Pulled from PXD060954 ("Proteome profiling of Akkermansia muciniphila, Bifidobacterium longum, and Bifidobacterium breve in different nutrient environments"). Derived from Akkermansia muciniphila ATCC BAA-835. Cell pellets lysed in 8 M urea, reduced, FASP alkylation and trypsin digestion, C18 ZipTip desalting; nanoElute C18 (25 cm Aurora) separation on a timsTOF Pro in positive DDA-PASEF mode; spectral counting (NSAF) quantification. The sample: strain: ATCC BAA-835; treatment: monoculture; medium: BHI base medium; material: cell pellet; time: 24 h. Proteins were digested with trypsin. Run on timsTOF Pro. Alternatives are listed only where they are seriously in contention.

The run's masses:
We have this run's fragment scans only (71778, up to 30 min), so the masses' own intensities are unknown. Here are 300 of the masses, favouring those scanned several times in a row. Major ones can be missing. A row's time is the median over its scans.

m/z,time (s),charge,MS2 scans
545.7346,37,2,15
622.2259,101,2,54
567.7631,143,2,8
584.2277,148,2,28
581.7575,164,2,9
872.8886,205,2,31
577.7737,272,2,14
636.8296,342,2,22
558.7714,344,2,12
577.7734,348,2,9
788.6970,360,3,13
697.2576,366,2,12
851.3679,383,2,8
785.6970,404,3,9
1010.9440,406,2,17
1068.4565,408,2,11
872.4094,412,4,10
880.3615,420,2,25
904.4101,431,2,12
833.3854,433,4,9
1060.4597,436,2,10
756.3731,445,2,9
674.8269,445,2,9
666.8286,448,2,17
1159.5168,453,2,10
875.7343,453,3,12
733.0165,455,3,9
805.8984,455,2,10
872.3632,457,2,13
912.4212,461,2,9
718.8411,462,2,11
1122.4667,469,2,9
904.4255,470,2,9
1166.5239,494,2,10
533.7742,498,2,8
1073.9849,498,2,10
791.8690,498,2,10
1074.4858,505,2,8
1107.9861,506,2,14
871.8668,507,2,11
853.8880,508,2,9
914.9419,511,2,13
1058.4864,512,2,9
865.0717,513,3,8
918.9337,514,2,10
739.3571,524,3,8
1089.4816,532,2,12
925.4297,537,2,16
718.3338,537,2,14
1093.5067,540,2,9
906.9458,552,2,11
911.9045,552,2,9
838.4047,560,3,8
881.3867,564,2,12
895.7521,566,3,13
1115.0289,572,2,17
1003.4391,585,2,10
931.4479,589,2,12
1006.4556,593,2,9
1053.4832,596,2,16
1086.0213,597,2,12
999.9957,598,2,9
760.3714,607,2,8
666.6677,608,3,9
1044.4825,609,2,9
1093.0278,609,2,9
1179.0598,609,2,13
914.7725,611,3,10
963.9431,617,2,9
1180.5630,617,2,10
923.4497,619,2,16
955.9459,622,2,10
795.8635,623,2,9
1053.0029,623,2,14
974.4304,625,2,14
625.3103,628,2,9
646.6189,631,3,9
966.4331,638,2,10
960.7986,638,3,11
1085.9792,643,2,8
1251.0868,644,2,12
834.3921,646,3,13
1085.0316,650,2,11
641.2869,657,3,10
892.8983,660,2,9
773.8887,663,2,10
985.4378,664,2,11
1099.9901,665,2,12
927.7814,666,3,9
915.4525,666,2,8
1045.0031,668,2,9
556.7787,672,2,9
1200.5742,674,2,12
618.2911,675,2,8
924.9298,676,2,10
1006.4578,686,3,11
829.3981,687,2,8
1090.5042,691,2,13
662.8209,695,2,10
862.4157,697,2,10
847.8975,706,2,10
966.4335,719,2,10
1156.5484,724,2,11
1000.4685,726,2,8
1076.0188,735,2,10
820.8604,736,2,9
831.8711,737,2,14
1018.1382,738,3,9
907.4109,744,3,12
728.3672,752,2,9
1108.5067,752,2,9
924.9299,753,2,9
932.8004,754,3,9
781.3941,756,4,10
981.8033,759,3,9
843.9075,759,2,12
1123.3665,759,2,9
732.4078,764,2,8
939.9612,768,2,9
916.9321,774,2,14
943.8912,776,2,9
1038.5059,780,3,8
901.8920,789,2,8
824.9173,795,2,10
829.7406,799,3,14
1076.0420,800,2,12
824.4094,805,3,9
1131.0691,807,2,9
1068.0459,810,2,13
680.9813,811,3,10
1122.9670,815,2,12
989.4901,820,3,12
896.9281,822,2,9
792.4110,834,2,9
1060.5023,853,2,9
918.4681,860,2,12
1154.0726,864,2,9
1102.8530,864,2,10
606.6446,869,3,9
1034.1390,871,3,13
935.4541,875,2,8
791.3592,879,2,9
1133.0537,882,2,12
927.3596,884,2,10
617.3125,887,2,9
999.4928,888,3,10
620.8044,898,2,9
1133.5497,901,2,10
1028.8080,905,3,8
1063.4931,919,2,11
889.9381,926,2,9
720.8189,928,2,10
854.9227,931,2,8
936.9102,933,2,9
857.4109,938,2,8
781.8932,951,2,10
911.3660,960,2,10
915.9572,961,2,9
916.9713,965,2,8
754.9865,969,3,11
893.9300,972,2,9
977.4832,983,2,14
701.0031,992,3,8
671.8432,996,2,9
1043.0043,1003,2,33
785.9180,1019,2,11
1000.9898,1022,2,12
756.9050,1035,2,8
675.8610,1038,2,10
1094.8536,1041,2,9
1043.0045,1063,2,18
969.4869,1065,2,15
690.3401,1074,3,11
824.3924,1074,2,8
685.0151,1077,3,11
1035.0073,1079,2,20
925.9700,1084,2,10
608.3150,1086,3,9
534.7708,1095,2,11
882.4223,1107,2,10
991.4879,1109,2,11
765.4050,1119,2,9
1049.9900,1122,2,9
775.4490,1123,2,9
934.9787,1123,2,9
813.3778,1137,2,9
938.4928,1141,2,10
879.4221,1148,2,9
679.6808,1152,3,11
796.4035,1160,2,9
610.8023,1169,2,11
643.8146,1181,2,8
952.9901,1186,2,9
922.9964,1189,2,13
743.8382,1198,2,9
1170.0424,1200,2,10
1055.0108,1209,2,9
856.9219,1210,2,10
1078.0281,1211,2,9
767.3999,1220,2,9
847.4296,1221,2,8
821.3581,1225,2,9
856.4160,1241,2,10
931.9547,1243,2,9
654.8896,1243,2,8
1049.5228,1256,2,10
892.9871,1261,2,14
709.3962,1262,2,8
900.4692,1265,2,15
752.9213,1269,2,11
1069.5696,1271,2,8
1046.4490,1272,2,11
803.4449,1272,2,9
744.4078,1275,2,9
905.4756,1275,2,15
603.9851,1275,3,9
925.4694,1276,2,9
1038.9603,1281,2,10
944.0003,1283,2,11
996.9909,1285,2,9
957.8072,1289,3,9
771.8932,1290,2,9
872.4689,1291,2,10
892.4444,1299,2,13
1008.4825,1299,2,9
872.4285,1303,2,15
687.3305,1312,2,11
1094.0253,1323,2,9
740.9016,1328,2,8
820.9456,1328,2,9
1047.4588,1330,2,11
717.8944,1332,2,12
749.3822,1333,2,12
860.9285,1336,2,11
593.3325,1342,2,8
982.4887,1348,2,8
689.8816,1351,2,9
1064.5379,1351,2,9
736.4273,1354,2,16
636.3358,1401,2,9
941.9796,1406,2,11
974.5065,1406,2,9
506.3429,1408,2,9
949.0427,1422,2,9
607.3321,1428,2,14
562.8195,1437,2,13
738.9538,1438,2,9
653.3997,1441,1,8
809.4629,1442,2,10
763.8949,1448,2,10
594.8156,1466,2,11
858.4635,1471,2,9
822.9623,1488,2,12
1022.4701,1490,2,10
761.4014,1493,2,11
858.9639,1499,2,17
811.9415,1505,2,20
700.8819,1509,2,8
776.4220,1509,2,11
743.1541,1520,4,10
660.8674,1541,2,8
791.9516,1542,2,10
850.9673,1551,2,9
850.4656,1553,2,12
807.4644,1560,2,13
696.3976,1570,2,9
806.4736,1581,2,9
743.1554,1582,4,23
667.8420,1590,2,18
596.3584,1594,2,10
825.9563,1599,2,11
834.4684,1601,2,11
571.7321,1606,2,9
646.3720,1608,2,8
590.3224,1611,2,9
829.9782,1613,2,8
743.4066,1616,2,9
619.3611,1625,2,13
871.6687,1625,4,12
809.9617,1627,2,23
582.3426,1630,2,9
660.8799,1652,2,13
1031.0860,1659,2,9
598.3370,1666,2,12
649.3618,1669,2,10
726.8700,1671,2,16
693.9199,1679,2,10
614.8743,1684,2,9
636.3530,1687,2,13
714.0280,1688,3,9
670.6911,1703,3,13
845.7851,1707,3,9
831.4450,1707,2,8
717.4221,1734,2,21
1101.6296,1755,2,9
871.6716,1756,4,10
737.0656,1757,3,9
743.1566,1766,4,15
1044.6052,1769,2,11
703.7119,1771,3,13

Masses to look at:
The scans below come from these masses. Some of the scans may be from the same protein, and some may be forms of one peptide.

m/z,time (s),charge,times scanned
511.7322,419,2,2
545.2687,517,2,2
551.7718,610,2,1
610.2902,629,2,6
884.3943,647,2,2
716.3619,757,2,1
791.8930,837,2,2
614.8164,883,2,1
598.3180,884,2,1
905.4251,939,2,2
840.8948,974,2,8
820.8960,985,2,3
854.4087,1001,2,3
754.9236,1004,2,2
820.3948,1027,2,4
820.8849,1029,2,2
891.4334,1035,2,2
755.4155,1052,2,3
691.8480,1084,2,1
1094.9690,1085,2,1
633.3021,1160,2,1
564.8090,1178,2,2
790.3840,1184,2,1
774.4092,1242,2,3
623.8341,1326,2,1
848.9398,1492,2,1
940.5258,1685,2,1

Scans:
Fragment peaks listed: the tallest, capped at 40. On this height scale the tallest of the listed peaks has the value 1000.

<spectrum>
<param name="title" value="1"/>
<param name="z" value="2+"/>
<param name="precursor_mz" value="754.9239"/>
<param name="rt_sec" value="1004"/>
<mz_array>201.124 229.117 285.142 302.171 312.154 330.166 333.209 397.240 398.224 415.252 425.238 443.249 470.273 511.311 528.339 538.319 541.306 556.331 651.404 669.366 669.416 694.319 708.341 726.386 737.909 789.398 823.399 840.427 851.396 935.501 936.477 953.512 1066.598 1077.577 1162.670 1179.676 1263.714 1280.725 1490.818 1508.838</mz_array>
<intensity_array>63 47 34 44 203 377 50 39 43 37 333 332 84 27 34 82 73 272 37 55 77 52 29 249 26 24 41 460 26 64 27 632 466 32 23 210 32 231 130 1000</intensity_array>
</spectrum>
Marked peaks: 333.209 = y3 | 470.273 = y4 | 541.306 = y5 | 669.366 = y6 | 726.386 = y7 | 840.427 = y8 | 953.512 = y9 | 1066.598 = y10 | 1179.676 = y11 | 1280.725 = y12 | 229.117 = b2 | 330.166 = b3 | 443.249 = b4 | 556.331 = b5 | 669.416 = b6 | 823.399 = y8-NH3 | 935.501 = y9-H2O | 936.477 = y9-NH3 | 1263.714 = y12-NH3 | 312.154 = b3-H2O | 425.238 = b4-H2O | 538.319 = b5-H2O | 651.404 = b6-H2O | 201.124 = a2 | 302.171 = a3 | 415.252 = a4 | 528.339 = a5 | 1508.838 = p
Assignment: DLTIIINGQAHSVK [99%]
Protein: Methylmalonyl-CoA carboxytransferase (Amuc_2034, B2UP73)

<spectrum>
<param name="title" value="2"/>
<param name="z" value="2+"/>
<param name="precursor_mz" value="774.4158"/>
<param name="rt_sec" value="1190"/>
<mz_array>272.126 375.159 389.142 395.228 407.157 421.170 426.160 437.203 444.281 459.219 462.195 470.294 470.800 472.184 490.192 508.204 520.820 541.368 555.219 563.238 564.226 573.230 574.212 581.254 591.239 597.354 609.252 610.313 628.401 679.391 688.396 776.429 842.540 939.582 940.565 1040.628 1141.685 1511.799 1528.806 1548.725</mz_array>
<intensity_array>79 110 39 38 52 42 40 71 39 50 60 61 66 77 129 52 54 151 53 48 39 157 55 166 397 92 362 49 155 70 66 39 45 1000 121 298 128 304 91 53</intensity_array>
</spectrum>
Marked peaks: 541.368 = y5 | 628.401 = y6 | 842.540 = y8 | 939.582 = y9 | 470.294 = y9 2+ | 1040.628 = y10 | 520.820 = y10 2+ | 1141.685 = y11 | 688.396 = y13 2+ | 407.157 = b4 | 508.204 = b5 | 609.252 = b6 | 679.391 = y13-H2O 2+ | 389.142 = b4-H2O | 490.192 = b5-H2O | 591.239 = b6-H2O | 581.254 = a6 | 437.203 = int. FSTT | 470.800 = y9 2+ iso1
Assignment: GDFSTTPTLSPILAK [99%]
Protein: SAM-dependent methyltransferase (Amuc_2151, B2UPT1)

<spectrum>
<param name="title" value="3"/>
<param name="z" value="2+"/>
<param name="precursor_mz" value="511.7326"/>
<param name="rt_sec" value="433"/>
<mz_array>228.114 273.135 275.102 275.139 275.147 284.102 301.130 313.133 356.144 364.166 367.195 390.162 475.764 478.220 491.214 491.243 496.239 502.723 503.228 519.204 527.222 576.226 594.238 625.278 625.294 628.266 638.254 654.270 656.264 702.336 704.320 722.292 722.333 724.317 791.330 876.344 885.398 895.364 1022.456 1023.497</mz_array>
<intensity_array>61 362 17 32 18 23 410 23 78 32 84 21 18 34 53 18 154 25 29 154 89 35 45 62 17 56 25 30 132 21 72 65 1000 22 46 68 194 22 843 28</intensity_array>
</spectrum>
Marked peaks: 367.195 = y3 | 496.239 = y4 | 625.278 = y5 | 722.333 = y6 | 885.398 = y7 | 301.130 = b2 | 527.222 = b4 | 656.264 = b5 | 876.344 = b7 | 704.320 = y6-H2O | 638.254 = b5-H2O | 273.135 = a2 | 628.266 = a5 | 502.723 = p-H2O 2+ | 1022.456 = p | 356.144 = int. PEE | 390.162 = int. YPE | 519.204 = int. YPEE | 576.226 = int. PEEYG | 503.228 = p-H2O 2+ iso1
Assignment: HYPEEYGK [99%]
Protein: Uncharacterized protein (Amuc_1670, B2UM44)

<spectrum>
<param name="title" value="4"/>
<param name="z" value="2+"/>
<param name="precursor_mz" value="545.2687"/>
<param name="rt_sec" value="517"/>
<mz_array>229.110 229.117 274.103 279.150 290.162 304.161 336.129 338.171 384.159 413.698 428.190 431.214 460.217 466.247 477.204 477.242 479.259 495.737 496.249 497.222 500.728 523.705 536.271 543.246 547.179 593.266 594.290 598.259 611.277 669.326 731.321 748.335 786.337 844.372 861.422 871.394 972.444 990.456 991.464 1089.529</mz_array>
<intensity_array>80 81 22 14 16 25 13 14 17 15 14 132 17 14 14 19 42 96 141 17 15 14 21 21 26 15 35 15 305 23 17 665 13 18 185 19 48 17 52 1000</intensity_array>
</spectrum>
Marked peaks: 496.249 = y4 | 611.277 = y5 | 748.335 = y6 | 861.422 = y7 | 431.214 = y7 2+ | 990.456 = y8 | 495.737 = y8 2+ | 229.117 = b2 | 479.259 = b4 | 594.290 = b5 | 844.372 = b7 | 593.266 = y5-H2O | 731.321 = y6-NH3 | 972.444 = y8-H2O | 413.698 = b7-H2O 2+ | 536.271 = p-H2O 2+ | 1089.529 = p
Assignment: VEIHDSYAR [99%]
Protein: SAM-dependent methyltransferase (Amuc_2151, B2UPT1)

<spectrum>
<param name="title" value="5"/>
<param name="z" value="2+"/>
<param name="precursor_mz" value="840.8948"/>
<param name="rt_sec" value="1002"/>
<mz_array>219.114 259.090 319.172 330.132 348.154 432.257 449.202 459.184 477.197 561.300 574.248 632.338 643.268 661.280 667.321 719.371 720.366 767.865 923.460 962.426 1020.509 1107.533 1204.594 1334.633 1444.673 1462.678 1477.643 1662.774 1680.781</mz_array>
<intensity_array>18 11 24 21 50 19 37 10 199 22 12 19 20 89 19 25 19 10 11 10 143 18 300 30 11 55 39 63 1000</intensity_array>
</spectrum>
Marked peaks: 319.172 = y3 | 432.257 = y4 | 561.300 = y5 | 632.338 = y6 | 719.371 = y7 | 923.460 = y9 | 1020.509 = y10 | 1107.533 = y11 | 1204.594 = y12 | 667.321 = y13 2+ | 1462.678 = y14 | 219.114 = b2 | 348.154 = b3 | 477.197 = b4 | 574.248 = b5 | 661.280 = b6 | 962.426 = b9 | 1444.673 = y14-H2O | 459.184 = b4-H2O | 643.268 = b6-H2O | 449.202 = a4 | 1680.781 = p | 259.090 = int. EE
Assignment: FAEEPSPGFSAELSGR [99%]
Protein: FHA domain containing protein (Amuc_0726, B2UQ28)

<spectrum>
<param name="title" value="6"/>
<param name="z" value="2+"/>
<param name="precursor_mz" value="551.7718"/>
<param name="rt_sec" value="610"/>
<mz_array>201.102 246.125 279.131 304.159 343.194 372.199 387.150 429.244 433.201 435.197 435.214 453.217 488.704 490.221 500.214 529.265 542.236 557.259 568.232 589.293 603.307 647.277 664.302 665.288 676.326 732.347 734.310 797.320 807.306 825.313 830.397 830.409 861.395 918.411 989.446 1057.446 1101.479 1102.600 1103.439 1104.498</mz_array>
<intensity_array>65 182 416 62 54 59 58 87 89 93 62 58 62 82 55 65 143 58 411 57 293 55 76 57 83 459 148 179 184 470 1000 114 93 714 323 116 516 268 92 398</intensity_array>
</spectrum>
Marked peaks: 304.159 = y2 | 433.201 = y3 | 603.307 = y5 | 732.347 = y6 | 861.395 = y7 | 918.411 = y8 | 989.446 = y9 | 557.259 = b6 | 529.265 = y4-NH3 | 387.150 = int. AGEE
Assignment: LAGEEGLEER [99%]
Protein: 4-phytase (Amuc_0145, B2ULU5)

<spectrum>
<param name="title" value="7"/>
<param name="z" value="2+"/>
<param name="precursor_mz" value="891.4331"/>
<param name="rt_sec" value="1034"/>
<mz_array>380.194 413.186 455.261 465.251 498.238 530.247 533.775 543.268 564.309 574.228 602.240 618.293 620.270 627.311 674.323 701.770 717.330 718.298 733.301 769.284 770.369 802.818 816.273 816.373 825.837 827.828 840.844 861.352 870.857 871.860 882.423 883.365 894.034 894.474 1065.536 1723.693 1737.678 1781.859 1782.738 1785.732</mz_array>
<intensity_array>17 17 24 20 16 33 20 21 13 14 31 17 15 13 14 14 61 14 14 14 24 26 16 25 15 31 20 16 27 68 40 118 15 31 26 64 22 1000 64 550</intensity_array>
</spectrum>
Marked peaks: 620.270 = y5 | 717.330 = y6 | 465.251 = y8 2+ | 533.775 = y9 2+ | 770.369 = y13 2+ | 530.247 = b5 | 1065.536 = b9 | 618.293 = y10-NH3 2+ | 882.423 = p-H2O 2+ | 1781.859 = p
Assignment: EITGEWHLVPC[+57.0215]TSPR [90%]
Protein: Dihydrofolate synthase/folylpolyglutamate synthase (Amuc_0918, B2UQL5)

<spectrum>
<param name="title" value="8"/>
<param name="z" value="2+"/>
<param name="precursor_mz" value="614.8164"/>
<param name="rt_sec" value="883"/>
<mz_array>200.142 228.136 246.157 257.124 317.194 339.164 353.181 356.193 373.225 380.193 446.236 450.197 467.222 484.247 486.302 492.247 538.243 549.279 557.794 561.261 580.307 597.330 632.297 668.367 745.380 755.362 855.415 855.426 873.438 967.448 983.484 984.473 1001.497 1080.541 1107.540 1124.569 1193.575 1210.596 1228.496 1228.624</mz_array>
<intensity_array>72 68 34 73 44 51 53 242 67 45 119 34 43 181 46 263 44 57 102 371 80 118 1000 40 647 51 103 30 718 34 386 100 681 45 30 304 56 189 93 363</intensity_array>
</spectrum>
Marked peaks: 246.157 = y2 | 317.194 = y3 | 446.236 = y4 | 561.261 = y5 | 632.297 = y6 | 745.380 = y7 | 873.438 = y8 | 1001.497 = y9 | 557.794 = y10 2+ | 228.136 = b2 | 356.193 = b3 | 484.247 = b4 | 597.330 = b5 | 668.367 = b6 | 983.484 = b9 | 855.426 = y8-H2O | 984.473 = y9-NH3 | 492.247 = y9-H2O 2+ | 549.279 = y10-NH3 2+ | 339.164 = b3-NH3 | 467.222 = b4-NH3 | 580.307 = b5-NH3 | 200.142 = a2 | 1228.624 = p | 257.124 = int. QQ
Assignment: NLQQLADEAAR [99%]
Protein: FHA domain containing protein (Amuc_0726, B2UQ28)

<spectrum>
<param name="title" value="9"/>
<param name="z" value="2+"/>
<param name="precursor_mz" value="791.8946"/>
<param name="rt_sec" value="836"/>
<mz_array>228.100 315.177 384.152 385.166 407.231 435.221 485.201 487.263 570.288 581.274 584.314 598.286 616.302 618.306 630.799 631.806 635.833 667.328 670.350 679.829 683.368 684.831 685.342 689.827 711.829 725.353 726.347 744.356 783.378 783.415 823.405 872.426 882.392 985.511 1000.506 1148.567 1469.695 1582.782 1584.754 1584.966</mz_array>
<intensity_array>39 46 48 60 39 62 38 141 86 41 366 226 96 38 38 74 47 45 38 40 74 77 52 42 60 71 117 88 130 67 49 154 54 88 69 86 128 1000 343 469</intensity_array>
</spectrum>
Marked peaks: 487.263 = y5 | 616.302 = y6 | 744.356 = y7 | 872.426 = y8 | 985.511 = y9 | 1148.567 = y10 | 684.831 = y12 2+ | 1469.695 = y13 | 435.221 = b4 | 598.286 = b5 | 726.347 = y7-H2O | 407.231 = a4 | 570.288 = a5 | 783.378 = p-NH3 2+ | 1582.782 = p | 384.152 = int. GYY | 485.201 = int. TGYY
Assignment: LTGYYLQQEPSAGR [99%]
Protein: Uncharacterized protein (Amuc_1670, B2UM44)

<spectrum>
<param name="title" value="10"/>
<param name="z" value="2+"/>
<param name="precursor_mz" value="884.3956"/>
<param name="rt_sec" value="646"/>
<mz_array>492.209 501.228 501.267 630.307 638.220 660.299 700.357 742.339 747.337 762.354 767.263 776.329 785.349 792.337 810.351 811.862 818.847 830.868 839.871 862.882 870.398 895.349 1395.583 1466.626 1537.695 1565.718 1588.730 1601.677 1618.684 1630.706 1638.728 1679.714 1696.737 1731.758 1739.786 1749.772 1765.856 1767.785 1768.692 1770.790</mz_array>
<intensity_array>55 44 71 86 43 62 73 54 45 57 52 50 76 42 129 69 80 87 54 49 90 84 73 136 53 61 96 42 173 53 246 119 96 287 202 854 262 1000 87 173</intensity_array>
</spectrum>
Marked peaks: nothing assigned
Assignment: no peptide assigned

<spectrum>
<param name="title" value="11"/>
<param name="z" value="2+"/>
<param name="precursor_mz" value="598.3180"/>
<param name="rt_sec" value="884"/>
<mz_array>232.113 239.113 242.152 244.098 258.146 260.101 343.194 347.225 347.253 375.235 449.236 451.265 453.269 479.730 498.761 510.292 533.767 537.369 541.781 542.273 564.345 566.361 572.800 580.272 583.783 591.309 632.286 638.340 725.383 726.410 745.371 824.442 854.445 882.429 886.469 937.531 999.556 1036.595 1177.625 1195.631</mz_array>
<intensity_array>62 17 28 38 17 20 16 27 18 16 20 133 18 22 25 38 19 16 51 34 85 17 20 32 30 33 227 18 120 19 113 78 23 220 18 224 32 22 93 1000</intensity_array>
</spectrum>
Marked peaks: 632.286 = y6 | 745.371 = y7 | 882.429 = y8 | 541.781 = y10 2+ | 451.265 = b4 | 564.345 = b5 | 258.146 = y2-H2O | 1195.631 = p
Assignment: LSIHLPDGSEK [90%]
Protein: FHA domain containing protein (Amuc_0726, B2UQ28)

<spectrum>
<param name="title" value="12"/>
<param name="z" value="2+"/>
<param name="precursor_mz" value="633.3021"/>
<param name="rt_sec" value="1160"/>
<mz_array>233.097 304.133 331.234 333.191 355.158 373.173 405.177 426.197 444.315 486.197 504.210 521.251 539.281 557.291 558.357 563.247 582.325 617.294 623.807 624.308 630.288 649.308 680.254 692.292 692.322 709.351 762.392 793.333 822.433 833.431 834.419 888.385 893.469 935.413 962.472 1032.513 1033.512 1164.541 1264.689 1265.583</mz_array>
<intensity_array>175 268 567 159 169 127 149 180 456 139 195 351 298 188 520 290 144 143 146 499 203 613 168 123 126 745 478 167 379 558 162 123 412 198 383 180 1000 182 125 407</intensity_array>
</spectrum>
Marked peaks: 333.191 = y2 | 521.251 = y4 | 649.308 = y5 | 762.392 = y6 | 833.431 = y7 | 962.472 = y8 | 1033.512 = y9 | 1164.541 = y10 | 233.097 = b2 | 304.133 = b3 | 504.210 = b5 | 617.294 = b6 | 486.197 = b5-H2O
Assignment: TMAEAIQGMWK [99%]
Protein: 4-phytase (Amuc_0145, B2ULU5)

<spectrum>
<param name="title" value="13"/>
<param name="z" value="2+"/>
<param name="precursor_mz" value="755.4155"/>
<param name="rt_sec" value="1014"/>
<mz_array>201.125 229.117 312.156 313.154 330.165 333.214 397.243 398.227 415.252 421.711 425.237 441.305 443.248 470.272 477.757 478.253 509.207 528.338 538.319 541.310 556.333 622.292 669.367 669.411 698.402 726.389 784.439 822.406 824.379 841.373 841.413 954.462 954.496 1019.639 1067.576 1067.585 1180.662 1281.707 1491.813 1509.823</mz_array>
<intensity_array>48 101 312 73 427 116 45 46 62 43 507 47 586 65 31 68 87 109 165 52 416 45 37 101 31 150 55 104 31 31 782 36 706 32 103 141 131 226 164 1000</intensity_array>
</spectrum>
Against scan 1, this peptide measures about 0.98 Da heavier. Shared peaks include that scan's b4, b5, b6, y3, y4, y5, y6 and y7. Shifted by that mass: scan 1's y8 to 841.413, y9 to 954.496, y10 to 1067.585, y11 to 1180.662, y12 to 1281.707.
Marked peaks: 333.214 = y3 | 470.272 = y4 | 541.310 = y5 | 669.367 = y6 | 726.389 = y7 | 841.413 = y8 | 954.496 = y9 | 477.757 = y9 2+ | 1067.585 = y10 | 1180.662 = y11 | 1281.707 = y12 | 229.117 = b2 | 330.165 = b3 | 443.248 = b4 | 556.333 = b5 | 669.411 = b6 | 784.439 = b7 | 824.379 = y8-NH3 | 312.156 = b3-H2O | 425.237 = b4-H2O | 538.319 = b5-H2O | 201.125 = a2 | 415.252 = a4 | 528.338 = a5 | 1509.823 = p | 441.305 = int. LTII
Assignment: DLTIIIN[+0.9840]GQAHSVK [99%]
Protein: Methylmalonyl-CoA carboxytransferase (Amuc_2034, B2UP73)

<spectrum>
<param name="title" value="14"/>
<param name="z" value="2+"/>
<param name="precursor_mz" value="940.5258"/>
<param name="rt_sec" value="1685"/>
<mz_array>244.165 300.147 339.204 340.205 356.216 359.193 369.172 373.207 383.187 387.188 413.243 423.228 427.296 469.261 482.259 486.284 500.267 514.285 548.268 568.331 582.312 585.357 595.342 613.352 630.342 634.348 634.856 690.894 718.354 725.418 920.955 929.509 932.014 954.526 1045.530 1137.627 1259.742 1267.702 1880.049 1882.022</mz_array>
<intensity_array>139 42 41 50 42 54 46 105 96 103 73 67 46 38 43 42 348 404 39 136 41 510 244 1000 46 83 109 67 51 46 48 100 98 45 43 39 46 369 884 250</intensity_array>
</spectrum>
Marked peaks: 244.165 = y2 | 630.342 = y6 | 929.509 = y8 | 1267.702 = y11 | 634.348 = y11 2+ | 690.894 = y12 2+ | 387.188 = b4 | 500.267 = b5 | 613.352 = b6 | 1137.627 = b10 | 725.418 = y7-H2O | 369.172 = b4-H2O | 482.259 = b5-H2O | 595.342 = b6-H2O | 359.193 = a4 | 585.357 = a6 | 932.014 = p-NH3 2+ | 1880.049 = p | 339.204 = int. PLQ | 356.216 = int. ELL
Assignment: VTGELLPLQWLGIESPK [90%]
Protein: FHA domain containing protein (Amuc_0726, B2UQ28)

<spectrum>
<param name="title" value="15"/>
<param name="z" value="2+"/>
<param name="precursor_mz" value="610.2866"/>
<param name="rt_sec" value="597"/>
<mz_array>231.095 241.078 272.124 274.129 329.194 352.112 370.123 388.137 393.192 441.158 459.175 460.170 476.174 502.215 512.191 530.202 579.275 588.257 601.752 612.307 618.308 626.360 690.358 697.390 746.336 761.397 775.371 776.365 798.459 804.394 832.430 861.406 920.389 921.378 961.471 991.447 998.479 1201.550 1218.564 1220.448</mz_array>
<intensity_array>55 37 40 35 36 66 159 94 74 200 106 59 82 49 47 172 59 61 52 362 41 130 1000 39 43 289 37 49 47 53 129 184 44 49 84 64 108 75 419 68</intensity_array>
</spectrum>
Marked peaks: 393.192 = y3 | 690.358 = y6 | 761.397 = y7 | 832.430 = y8 | 961.471 = y9 | 388.137 = b3 | 459.175 = b4 | 530.202 = b5 | 329.194 = y3-CH4SO | 626.360 = y6-CH4SO | 241.078 = b2-H2O | 370.123 = b3-H2O | 441.158 = b4-H2O | 512.191 = b5-H2O | 231.095 = a2 | 502.215 = a5 | 272.124 = int. EAA
Assignment: EEEAAPSIAM[+15.9949]R [90%]
Protein: FHA domain containing protein (Amuc_0726, B2UQ28)

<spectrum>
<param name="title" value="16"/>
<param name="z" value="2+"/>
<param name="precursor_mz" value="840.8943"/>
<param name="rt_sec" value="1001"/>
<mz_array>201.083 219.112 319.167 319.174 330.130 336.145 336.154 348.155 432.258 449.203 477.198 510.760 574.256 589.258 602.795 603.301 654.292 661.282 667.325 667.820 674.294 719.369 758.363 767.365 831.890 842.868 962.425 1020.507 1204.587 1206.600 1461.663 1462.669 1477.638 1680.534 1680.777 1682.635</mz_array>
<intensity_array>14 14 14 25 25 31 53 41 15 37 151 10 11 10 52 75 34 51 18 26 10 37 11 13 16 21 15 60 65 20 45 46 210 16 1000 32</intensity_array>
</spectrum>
The same precursor as scan 5 and at about the same time. The peaks in common include that scan's b9, y3, y4, y7, y10, y12, y13 2+ and y14.
Marked peaks: 319.174 = y3 | 432.258 = y4 | 719.369 = y7 | 1020.507 = y10 | 510.760 = y10 2+ | 1204.587 = y12 | 602.795 = y12 2+ | 667.325 = y13 2+ | 1462.669 = y14 | 767.365 = y15 2+ | 219.112 = b2 | 348.155 = b3 | 477.198 = b4 | 574.256 = b5 | 661.282 = b6 | 962.425 = b9 | 758.363 = y15-H2O 2+ | 449.203 = a4 | 831.890 = p-H2O 2+ | 1680.777 = p | 330.130 = int. AEE | 589.258 = int. PGFSAE | 603.301 = y12 2+ iso1 | 667.820 = y13 2+ iso1
Assignment: FAEEPSPGFSAELSGR [99%]
Protein: FHA domain containing protein (Amuc_0726, B2UQ28)

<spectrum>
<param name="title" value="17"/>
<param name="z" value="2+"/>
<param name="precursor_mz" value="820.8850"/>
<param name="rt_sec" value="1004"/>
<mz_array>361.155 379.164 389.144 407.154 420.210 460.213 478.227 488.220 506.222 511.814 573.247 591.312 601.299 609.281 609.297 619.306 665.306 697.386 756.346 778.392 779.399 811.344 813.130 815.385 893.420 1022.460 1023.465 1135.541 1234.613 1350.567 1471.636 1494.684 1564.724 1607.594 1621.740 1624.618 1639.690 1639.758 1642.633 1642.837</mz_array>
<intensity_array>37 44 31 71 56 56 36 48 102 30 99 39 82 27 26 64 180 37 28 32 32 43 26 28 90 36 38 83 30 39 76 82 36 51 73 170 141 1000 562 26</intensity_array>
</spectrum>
Marked peaks: 420.210 = y4 | 665.306 = y7 | 778.392 = y8 | 893.420 = y9 | 1022.460 = y10 | 1135.541 = y11 | 1234.613 = y12 | 407.154 = b4 | 506.222 = b5 | 619.306 = b6 | 609.297 = y12-NH3 2+ | 389.144 = b4-H2O | 601.299 = b6-H2O | 478.227 = a5 | 591.312 = a6 | 779.399 = y8 iso1 | 1023.465 = y10 iso1
Assignment: EGGYVLEDLGSTN[+0.9840]GTK [95%]
Protein: FHA domain containing protein (Amuc_0726, B2UQ28)

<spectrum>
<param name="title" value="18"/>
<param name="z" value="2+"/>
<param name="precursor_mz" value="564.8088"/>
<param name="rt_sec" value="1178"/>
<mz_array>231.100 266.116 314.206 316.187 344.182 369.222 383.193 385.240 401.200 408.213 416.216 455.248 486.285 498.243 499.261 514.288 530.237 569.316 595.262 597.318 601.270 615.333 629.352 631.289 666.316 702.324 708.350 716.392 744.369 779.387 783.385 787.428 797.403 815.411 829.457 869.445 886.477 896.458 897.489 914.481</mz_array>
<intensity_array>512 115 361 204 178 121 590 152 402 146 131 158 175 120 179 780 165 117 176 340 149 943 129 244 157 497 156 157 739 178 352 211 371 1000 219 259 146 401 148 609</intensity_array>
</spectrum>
Marked peaks: nothing assigned
Assignment: no confident match

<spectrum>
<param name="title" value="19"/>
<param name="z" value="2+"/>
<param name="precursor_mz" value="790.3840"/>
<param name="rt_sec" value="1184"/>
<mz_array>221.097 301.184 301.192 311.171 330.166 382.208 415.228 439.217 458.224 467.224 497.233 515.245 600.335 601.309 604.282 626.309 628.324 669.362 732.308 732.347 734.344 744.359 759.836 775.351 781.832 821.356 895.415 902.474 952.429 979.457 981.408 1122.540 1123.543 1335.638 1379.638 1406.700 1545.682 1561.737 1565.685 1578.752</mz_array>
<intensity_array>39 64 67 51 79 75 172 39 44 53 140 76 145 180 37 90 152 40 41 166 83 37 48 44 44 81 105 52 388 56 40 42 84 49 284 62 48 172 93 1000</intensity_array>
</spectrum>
Marked peaks: 301.184 = y3 | 415.228 = y4 | 601.309 = y5 | 732.347 = y6 | 895.415 = y7 | 952.429 = y8 | 1122.540 = y10 | 1379.638 = y12 | 330.166 = b3 | 458.224 = b4 | 515.245 = b5 | 628.324 = b6 | 979.457 = b9 | 497.233 = b5-H2O | 600.335 = a6
Assignment: SIEQGLGYMWNPGK [99%]
Protein: Sodium:neurotransmitter symporter (Amuc_1322, B2UKM3)

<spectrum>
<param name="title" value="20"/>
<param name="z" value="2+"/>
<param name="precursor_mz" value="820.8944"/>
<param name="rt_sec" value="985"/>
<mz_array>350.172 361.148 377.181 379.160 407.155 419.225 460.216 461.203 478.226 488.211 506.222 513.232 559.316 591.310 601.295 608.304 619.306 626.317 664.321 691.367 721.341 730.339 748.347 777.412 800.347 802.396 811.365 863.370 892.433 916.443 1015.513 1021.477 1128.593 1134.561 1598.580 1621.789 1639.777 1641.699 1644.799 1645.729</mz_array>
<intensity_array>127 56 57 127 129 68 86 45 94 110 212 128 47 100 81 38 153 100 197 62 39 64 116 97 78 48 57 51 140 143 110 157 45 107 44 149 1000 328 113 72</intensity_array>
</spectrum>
Marked peaks: 419.225 = y4 | 664.321 = y7 | 777.412 = y8 | 892.433 = y9 | 1021.477 = y10 | 1134.561 = y11 | 407.155 = b4 | 506.222 = b5 | 619.306 = b6 | 748.347 = b7 | 863.370 = b8 | 488.211 = b5-H2O | 601.295 = b6-H2O | 730.339 = b7-H2O | 379.160 = a4 | 478.226 = a5 | 591.310 = a6 | 1639.777 = p | 377.181 = int. GGYV
Assignment: EGGYVLEDLGSTNGTK selected as M+1 [90%]
Protein: FHA domain containing protein (Amuc_0726, B2UQ28)

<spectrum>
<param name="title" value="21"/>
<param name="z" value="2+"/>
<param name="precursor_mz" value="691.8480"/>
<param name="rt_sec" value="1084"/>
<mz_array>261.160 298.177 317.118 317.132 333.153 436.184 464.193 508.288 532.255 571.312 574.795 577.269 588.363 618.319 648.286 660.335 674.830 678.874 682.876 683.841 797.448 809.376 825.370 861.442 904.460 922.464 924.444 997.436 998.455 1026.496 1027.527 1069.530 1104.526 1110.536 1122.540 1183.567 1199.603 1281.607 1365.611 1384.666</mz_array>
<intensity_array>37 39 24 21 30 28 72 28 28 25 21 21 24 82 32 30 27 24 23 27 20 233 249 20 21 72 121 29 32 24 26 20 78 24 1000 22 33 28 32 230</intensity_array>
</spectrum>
Marked peaks: 825.370 = y7 | 924.444 = y8 | 1122.540 = y10 | 618.319 = y11 2+ | 261.160 = b2 | 1104.526 = y10-H2O | 298.177 = int. PTV
Assignment: FLPTVN[+0.9840]GFTETR [50%]
Protein: 4-phytase (Amuc_0145, B2ULU5), if the peptide is right

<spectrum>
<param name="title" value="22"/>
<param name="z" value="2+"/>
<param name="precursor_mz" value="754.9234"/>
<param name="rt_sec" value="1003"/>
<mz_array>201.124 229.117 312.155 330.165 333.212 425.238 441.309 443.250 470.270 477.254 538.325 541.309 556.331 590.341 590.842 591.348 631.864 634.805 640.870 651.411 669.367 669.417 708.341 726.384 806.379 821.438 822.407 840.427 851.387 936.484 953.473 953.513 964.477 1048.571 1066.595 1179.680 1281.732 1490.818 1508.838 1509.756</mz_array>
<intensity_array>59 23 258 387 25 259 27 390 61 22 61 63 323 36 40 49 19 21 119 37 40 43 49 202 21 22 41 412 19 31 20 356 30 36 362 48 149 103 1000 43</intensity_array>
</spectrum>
Same precursor as scan 1 and at about the same time. Shared peaks include that scan's y4, y5, y6, y7, y8, y9, y10 and y11.
Marked peaks: 333.212 = y3 | 470.270 = y4 | 541.309 = y5 | 669.367 = y6 | 726.384 = y7 | 840.427 = y8 | 953.513 = y9 | 477.254 = y9 2+ | 1066.595 = y10 | 1179.680 = y11 | 590.341 = y11 2+ | 640.870 = y12 2+ | 229.117 = b2 | 330.165 = b3 | 443.250 = b4 | 556.331 = b5 | 669.417 = b6 | 936.484 = y9-NH3 | 631.864 = y12-H2O 2+ | 312.155 = b3-H2O | 425.238 = b4-H2O | 538.325 = b5-H2O | 651.411 = b6-H2O | 201.124 = a2 | 1508.838 = p | 590.842 = y11 2+ iso1 | 591.348 = y11 2+ iso2
Assignment: DLTIIINGQAHSVK [99%]
Protein: Methylmalonyl-CoA carboxytransferase (Amuc_2034, B2UP73)

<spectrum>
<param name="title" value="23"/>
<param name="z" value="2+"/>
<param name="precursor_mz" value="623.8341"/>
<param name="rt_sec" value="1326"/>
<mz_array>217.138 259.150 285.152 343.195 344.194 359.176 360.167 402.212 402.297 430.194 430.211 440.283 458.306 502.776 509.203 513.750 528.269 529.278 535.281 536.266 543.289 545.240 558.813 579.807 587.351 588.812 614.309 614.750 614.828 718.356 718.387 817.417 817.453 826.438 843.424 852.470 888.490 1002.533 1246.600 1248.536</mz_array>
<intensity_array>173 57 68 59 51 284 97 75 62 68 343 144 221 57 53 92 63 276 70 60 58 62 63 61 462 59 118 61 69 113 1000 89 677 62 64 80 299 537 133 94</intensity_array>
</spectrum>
Marked peaks: 458.306 = y4 | 587.351 = y5 | 718.387 = y6 | 817.453 = y7 | 888.490 = y8 | 1002.533 = y9 | 359.176 = b3 | 430.211 = b4 | 529.278 = b5 | 217.138 = a2 | 402.212 = a4 | 614.828 = p-H2O 2+ | 285.152 = int. NAV
Assignment: MINAVMEGLLR [99%]
Protein: 4-phytase (Amuc_0145, B2ULU5)

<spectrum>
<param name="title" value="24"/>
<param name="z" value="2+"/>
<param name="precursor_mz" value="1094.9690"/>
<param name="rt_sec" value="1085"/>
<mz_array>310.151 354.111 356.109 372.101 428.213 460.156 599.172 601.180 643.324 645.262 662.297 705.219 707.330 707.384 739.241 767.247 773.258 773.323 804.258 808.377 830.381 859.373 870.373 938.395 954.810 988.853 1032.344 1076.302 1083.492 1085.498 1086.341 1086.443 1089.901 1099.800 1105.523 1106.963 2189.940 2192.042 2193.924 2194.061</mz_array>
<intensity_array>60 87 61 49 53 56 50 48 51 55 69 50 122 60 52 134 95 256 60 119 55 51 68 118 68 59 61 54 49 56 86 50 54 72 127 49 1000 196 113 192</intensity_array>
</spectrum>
Marked peaks: 707.330 = y7 | 808.377 = y8 | 938.395 = y18 2+ | 645.262 = b7 | 773.323 = b8 | 870.373 = b9 | 1086.443 = p-NH3 2+
Assignment: DVVC[+57.0215]GGGQPC[+57.0215]FGFTPDGAGYK [90%]
Protein: 4-phytase (Amuc_0145, B2ULU5)

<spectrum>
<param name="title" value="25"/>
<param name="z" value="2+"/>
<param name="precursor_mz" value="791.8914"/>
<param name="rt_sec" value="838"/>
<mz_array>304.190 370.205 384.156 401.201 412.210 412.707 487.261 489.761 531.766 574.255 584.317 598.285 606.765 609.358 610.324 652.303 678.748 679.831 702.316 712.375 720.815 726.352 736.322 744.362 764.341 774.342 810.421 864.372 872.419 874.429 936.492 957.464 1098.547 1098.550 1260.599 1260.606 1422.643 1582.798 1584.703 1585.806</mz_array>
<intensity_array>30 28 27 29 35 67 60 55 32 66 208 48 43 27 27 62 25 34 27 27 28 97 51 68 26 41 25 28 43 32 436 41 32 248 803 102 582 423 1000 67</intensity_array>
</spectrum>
Same precursor as scan 9 and at about the same time. The peaks in common include scan 9's b5, y5, y7 and y8.
Marked peaks: 487.261 = y5 | 744.362 = y7 | 872.419 = y8 | 598.285 = b5 | 726.352 = y7-H2O
Assignment: LTGYYLQQEPSAGR [90%]
Protein: Uncharacterized protein (Amuc_1670, B2UM44)

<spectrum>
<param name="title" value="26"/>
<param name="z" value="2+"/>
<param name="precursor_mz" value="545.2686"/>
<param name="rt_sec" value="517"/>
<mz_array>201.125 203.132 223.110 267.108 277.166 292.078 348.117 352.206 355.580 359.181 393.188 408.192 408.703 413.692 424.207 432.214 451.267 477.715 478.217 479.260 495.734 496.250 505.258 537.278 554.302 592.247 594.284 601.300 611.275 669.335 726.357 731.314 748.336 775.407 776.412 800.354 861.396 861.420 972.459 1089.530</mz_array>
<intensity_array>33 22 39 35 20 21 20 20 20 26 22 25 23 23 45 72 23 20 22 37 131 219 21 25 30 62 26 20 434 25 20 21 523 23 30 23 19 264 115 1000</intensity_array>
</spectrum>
The same precursor as scan 4 and at about the same time. Shared peaks include that scan's b4, b5, y4, y5, y6, y7 and y8 2+.
Marked peaks: 496.250 = y4 | 611.275 = y5 | 748.336 = y6 | 861.420 = y7 | 495.734 = y8 2+ | 479.260 = b4 | 594.284 = b5 | 731.314 = y6-NH3 | 972.459 = y8-H2O | 413.692 = b7-H2O 2+ | 201.125 = a2 | 451.267 = a4 | 1089.530 = p
Assignment: VEIHDSYAR [99%]
Protein: SAM-dependent methyltransferase (Amuc_2151, B2UPT1)

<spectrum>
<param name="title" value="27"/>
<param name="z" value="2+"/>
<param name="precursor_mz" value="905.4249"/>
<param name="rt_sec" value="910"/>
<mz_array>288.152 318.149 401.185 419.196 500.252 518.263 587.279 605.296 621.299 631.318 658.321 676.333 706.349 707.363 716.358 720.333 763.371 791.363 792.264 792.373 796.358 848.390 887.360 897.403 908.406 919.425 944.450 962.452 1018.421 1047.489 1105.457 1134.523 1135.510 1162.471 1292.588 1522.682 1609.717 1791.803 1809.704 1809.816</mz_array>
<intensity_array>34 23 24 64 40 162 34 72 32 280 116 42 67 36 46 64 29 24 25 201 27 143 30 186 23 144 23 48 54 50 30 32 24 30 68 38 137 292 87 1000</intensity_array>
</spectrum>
Marked peaks: 720.333 = y6 | 791.363 = y7 | 848.390 = y8 | 919.425 = y9 | 1047.489 = y10 | 1134.523 = y11 | 1292.588 = y13 | 1522.682 = y15 | 1609.717 = y16 | 288.152 = b3 | 419.196 = b4 | 518.263 = b5 | 605.296 = b6 | 676.333 = b7 | 763.371 = b8 | 962.452 = b10 | 796.358 = y16-H2O 2+ | 401.185 = b4-H2O | 500.252 = b5-H2O | 587.279 = b6-H2O | 658.321 = b7-H2O | 944.450 = b10-H2O | 318.149 = int. VSM
Assignment: TVSMVSASQAGAMDEAVR [99%]
Protein: Sodium:neurotransmitter symporter (Amuc_1322, B2UKM3)

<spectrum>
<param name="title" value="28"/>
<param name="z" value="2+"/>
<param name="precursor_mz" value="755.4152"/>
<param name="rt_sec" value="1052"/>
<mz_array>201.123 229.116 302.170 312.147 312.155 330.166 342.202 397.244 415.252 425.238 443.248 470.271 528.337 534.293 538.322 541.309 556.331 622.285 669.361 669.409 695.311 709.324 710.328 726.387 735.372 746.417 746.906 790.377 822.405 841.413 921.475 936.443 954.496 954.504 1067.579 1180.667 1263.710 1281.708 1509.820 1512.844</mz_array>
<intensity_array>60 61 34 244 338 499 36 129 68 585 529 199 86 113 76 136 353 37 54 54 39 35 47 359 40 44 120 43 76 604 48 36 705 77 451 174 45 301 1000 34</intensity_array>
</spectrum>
The same precursor as scan 13. Shared peaks include scan 13's y5, y6, y7, y8, y9, y10, y11 and y12.
Marked peaks: 470.271 = y4 | 541.309 = y5 | 669.361 = y6 | 726.387 = y7 | 841.413 = y8 | 954.504 = y9 | 1067.579 = y10 | 534.293 = y10 2+ | 1180.667 = y11 | 1281.708 = y12 | 229.116 = b2 | 330.166 = b3 | 443.248 = b4 | 556.331 = b5 | 669.409 = b6 | 1263.710 = y12-H2O | 312.155 = b3-H2O | 425.238 = b4-H2O | 538.322 = b5-H2O | 201.123 = a2 | 302.170 = a3 | 415.252 = a4 | 528.337 = a5 | 746.417 = p-H2O 2+ | 746.906 = p-NH3 2+ | 1509.820 = p | 342.202 = int. IIN[+0.9840]
Assignment: DLTIIIN[+0.9840]GQAHSVK [99%]
Protein: Methylmalonyl-CoA carboxytransferase (Amuc_2034, B2UP73)

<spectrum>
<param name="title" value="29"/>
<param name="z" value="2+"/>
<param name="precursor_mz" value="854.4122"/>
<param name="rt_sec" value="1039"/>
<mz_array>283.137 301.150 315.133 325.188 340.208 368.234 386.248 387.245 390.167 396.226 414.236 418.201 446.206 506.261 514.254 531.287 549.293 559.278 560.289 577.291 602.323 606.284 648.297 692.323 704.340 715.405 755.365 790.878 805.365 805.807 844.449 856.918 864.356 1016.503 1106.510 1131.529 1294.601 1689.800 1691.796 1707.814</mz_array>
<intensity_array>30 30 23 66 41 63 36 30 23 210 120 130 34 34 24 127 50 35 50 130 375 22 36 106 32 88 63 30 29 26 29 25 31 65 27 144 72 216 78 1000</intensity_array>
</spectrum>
Marked peaks: 418.201 = y4 | 531.287 = y5 | 602.323 = y6 | 715.405 = y7 | 844.449 = y8 | 1016.503 = y10 | 1131.529 = y11 | 1294.601 = y12 | 704.340 = y13 2+ | 301.150 = b4 | 414.236 = b5 | 577.291 = b6 | 692.323 = b7 | 1106.510 = b11 | 514.254 = y5-NH3 | 283.137 = b4-H2O | 396.226 = b5-H2O | 559.278 = b6-H2O | 1707.814 = p
Assignment: GAATLYDGDEIALGDAR [99%]
Protein: FHA domain containing protein (Amuc_0726, B2UQ28)

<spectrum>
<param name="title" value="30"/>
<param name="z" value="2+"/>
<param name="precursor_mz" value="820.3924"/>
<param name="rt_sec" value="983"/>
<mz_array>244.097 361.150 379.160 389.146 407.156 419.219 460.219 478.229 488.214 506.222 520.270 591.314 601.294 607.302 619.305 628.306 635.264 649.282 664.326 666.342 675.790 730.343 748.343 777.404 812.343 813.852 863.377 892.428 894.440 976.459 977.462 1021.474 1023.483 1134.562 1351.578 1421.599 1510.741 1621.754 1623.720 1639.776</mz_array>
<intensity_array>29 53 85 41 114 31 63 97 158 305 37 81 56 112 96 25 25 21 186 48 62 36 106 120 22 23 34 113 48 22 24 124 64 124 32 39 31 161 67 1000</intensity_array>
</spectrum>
Relative to scan 17, this peptide measures about 0.99 Da lighter. The peaks in common include that scan's b4, b5 and b6. Moved by the same mass: scan 17's y4 to 419.219, y7 to 664.326, y8 to 777.404, y9 to 892.428, y10 to 1021.474.
Marked peaks: 419.219 = y4 | 520.270 = y5 | 607.302 = y6 | 664.326 = y7 | 777.404 = y8 | 892.428 = y9 | 1021.474 = y10 | 1134.562 = y11 | 1510.741 = y15 | 244.097 = b3 | 407.156 = b4 | 506.222 = b5 | 619.305 = b6 | 748.343 = b7 | 863.377 = b8 | 976.459 = b9 | 389.146 = b4-H2O | 488.214 = b5-H2O | 601.294 = b6-H2O | 730.343 = b7-H2O | 379.160 = a4 | 478.229 = a5 | 591.314 = a6 | 1639.776 = p | 977.462 = b9 iso1
Assignment: EGGYVLEDLGSTNGTK [99%]
Protein: FHA domain containing protein (Amuc_0726, B2UQ28)

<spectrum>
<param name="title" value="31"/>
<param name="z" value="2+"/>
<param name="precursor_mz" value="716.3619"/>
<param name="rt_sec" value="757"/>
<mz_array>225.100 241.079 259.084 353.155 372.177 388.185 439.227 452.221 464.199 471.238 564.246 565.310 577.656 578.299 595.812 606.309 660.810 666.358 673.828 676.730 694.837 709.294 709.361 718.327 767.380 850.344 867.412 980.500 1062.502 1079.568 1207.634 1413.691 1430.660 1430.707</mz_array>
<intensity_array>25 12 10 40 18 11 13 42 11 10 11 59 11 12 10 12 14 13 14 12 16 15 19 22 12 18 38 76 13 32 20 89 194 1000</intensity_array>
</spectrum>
Marked peaks: 709.361 = y5 | 867.412 = y7 | 980.500 = y8 | 1079.568 = y9 | 1207.634 = y10 | 225.100 = b2 | 353.155 = b3 | 452.221 = b4 | 565.310 = b5 | 666.358 = b6 | 595.812 = y10-NH3 2+
Assignment: SHQVLTGEELYR [99%]
Protein: SAM-dependent methyltransferase (Amuc_2151, B2UPT1)

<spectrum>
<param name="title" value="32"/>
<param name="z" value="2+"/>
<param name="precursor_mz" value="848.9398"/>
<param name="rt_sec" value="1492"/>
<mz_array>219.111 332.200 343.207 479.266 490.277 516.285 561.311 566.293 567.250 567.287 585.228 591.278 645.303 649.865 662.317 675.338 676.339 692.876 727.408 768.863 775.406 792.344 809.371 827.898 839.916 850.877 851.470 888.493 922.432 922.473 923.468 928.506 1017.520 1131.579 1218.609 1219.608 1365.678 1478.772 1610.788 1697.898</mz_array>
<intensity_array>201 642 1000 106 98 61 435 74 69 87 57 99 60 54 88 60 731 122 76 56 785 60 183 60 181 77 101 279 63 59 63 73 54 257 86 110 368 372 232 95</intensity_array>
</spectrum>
Marked peaks: 343.207 = y3 | 490.277 = y4 | 561.311 = y5 | 676.339 = y6 | 775.406 = y7 | 888.493 = y8 | 1017.520 = y9 | 1131.579 = y10 | 1218.609 = y11 | 1365.678 = y12 | 1478.772 = y13 | 219.111 = b2 | 332.200 = b3 | 479.266 = b4 | 566.293 = b5 | 809.371 = b7 | 922.473 = b8 | 662.317 = b6-H2O | 792.344 = b7-NH3 | 923.468 = b8 iso1 | 1219.608 = y11 iso1
Assignment: AFIFSNELVDAFPAR [99%]
Protein: SAM-dependent methyltransferase (Amuc_2151, B2UPT1)

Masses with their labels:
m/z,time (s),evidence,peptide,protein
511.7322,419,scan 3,HYPEEYGK,Uncharacterized protein (B2UM44)
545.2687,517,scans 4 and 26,VEIHDSYAR,SAM-dependent methyltransferase (B2UPT1)
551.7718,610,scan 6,LAGEEGLEER,4-phytase (B2ULU5)
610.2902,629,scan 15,EEEAAPSIAM[+15.9949]R,FHA domain containing protein (B2UQ28)
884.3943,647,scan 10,no label,-
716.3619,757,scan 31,SHQVLTGEELYR,SAM-dependent methyltransferase (B2UPT1)
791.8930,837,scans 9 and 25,LTGYYLQQEPSAGR,Uncharacterized protein (B2UM44)
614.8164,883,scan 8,NLQQLADEAAR,FHA domain containing protein (B2UQ28)
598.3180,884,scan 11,LSIHLPDGSEK,FHA domain containing protein (B2UQ28)
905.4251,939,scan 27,TVSMVSASQAGAMDEAVR,Sodium:neurotransmitter symporter (B2UKM3)
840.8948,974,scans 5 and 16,FAEEPSPGFSAELSGR,FHA domain containing protein (B2UQ28)
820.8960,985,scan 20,EGGYVLEDLGSTNGTK selected as M+1,FHA domain containing protein (B2UQ28)
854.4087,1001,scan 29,GAATLYDGDEIALGDAR,FHA domain containing protein (B2UQ28)
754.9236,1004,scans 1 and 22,DLTIIINGQAHSVK,Methylmalonyl-CoA carboxytransferase (B2UP73)
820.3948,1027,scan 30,EGGYVLEDLGSTNGTK,FHA domain containing protein (B2UQ28)
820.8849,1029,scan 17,EGGYVLEDLGSTN[+0.9840]GTK,FHA domain containing protein (B2UQ28)
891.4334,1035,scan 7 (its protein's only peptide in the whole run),EITGEWHLVPC[+57.0215]TSPR,Dihydrofolate synthase/folylpolyglutamate synthase (B2UQL5) (rests on one peptide)
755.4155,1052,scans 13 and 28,DLTIIIN[+0.9840]GQAHSVK,Methylmalonyl-CoA carboxytransferase (B2UP73)
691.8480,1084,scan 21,FLPTVN[+0.9840]GFTETR (uncertain),"4-phytase (B2ULU5), if the peptide is right"
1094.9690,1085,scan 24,DVVC[+57.0215]GGGQPC[+57.0215]FGFTPDGAGYK,4-phytase (B2ULU5)
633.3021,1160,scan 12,TMAEAIQGMWK,4-phytase (B2ULU5)
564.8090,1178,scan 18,no label,-
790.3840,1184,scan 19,SIEQGLGYMWNPGK,Sodium:neurotransmitter symporter (B2UKM3)
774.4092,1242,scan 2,GDFSTTPTLSPILAK,SAM-dependent methyltransferase (B2UPT1)
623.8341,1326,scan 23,MINAVMEGLLR,4-phytase (B2ULU5)
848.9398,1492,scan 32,AFIFSNELVDAFPAR,SAM-dependent methyltransferase (B2UPT1)
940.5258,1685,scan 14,VTGELLPLQWLGIESPK,FHA domain containing protein (B2UQ28)

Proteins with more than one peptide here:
- Scans 2, 4, 26, 31 and 32: 4 peptides of SAM-dependent methyltransferase (Amuc_2151, B2UPT1). These scans cover residues 44-58, 143-157, 205-213 and 253-264 of its 340 residues.
- Scans 3, 9 and 25: 2 peptides of Uncharacterized protein (Amuc_1670, B2UM44). These scans cover residues 95-116 of its 331 residues.
- Scans 5, 8, 11, 14, 15, 16, 17, 20, 29 and 30: 7 peptides of FHA domain containing protein (Amuc_0726, B2UQ28). These scans cover residues 4-14, 54-69, 77-93, 96-133 and 165-181 of its 198 residues.
- Scans 6, 12, 23 and 24: 4 peptides of 4-phytase (Amuc_0145, B2ULU5). These scans cover residues 55-65, 157-166, 405-425 and 467-477 of its 619 residues. Scan 21 may belong here too.
- Scans 19 and 27: 2 peptides of Sodium:neurotransmitter symporter (Amuc_1322, B2UKM3). These scans cover residues 221-234 and 249-266 of its 569 residues.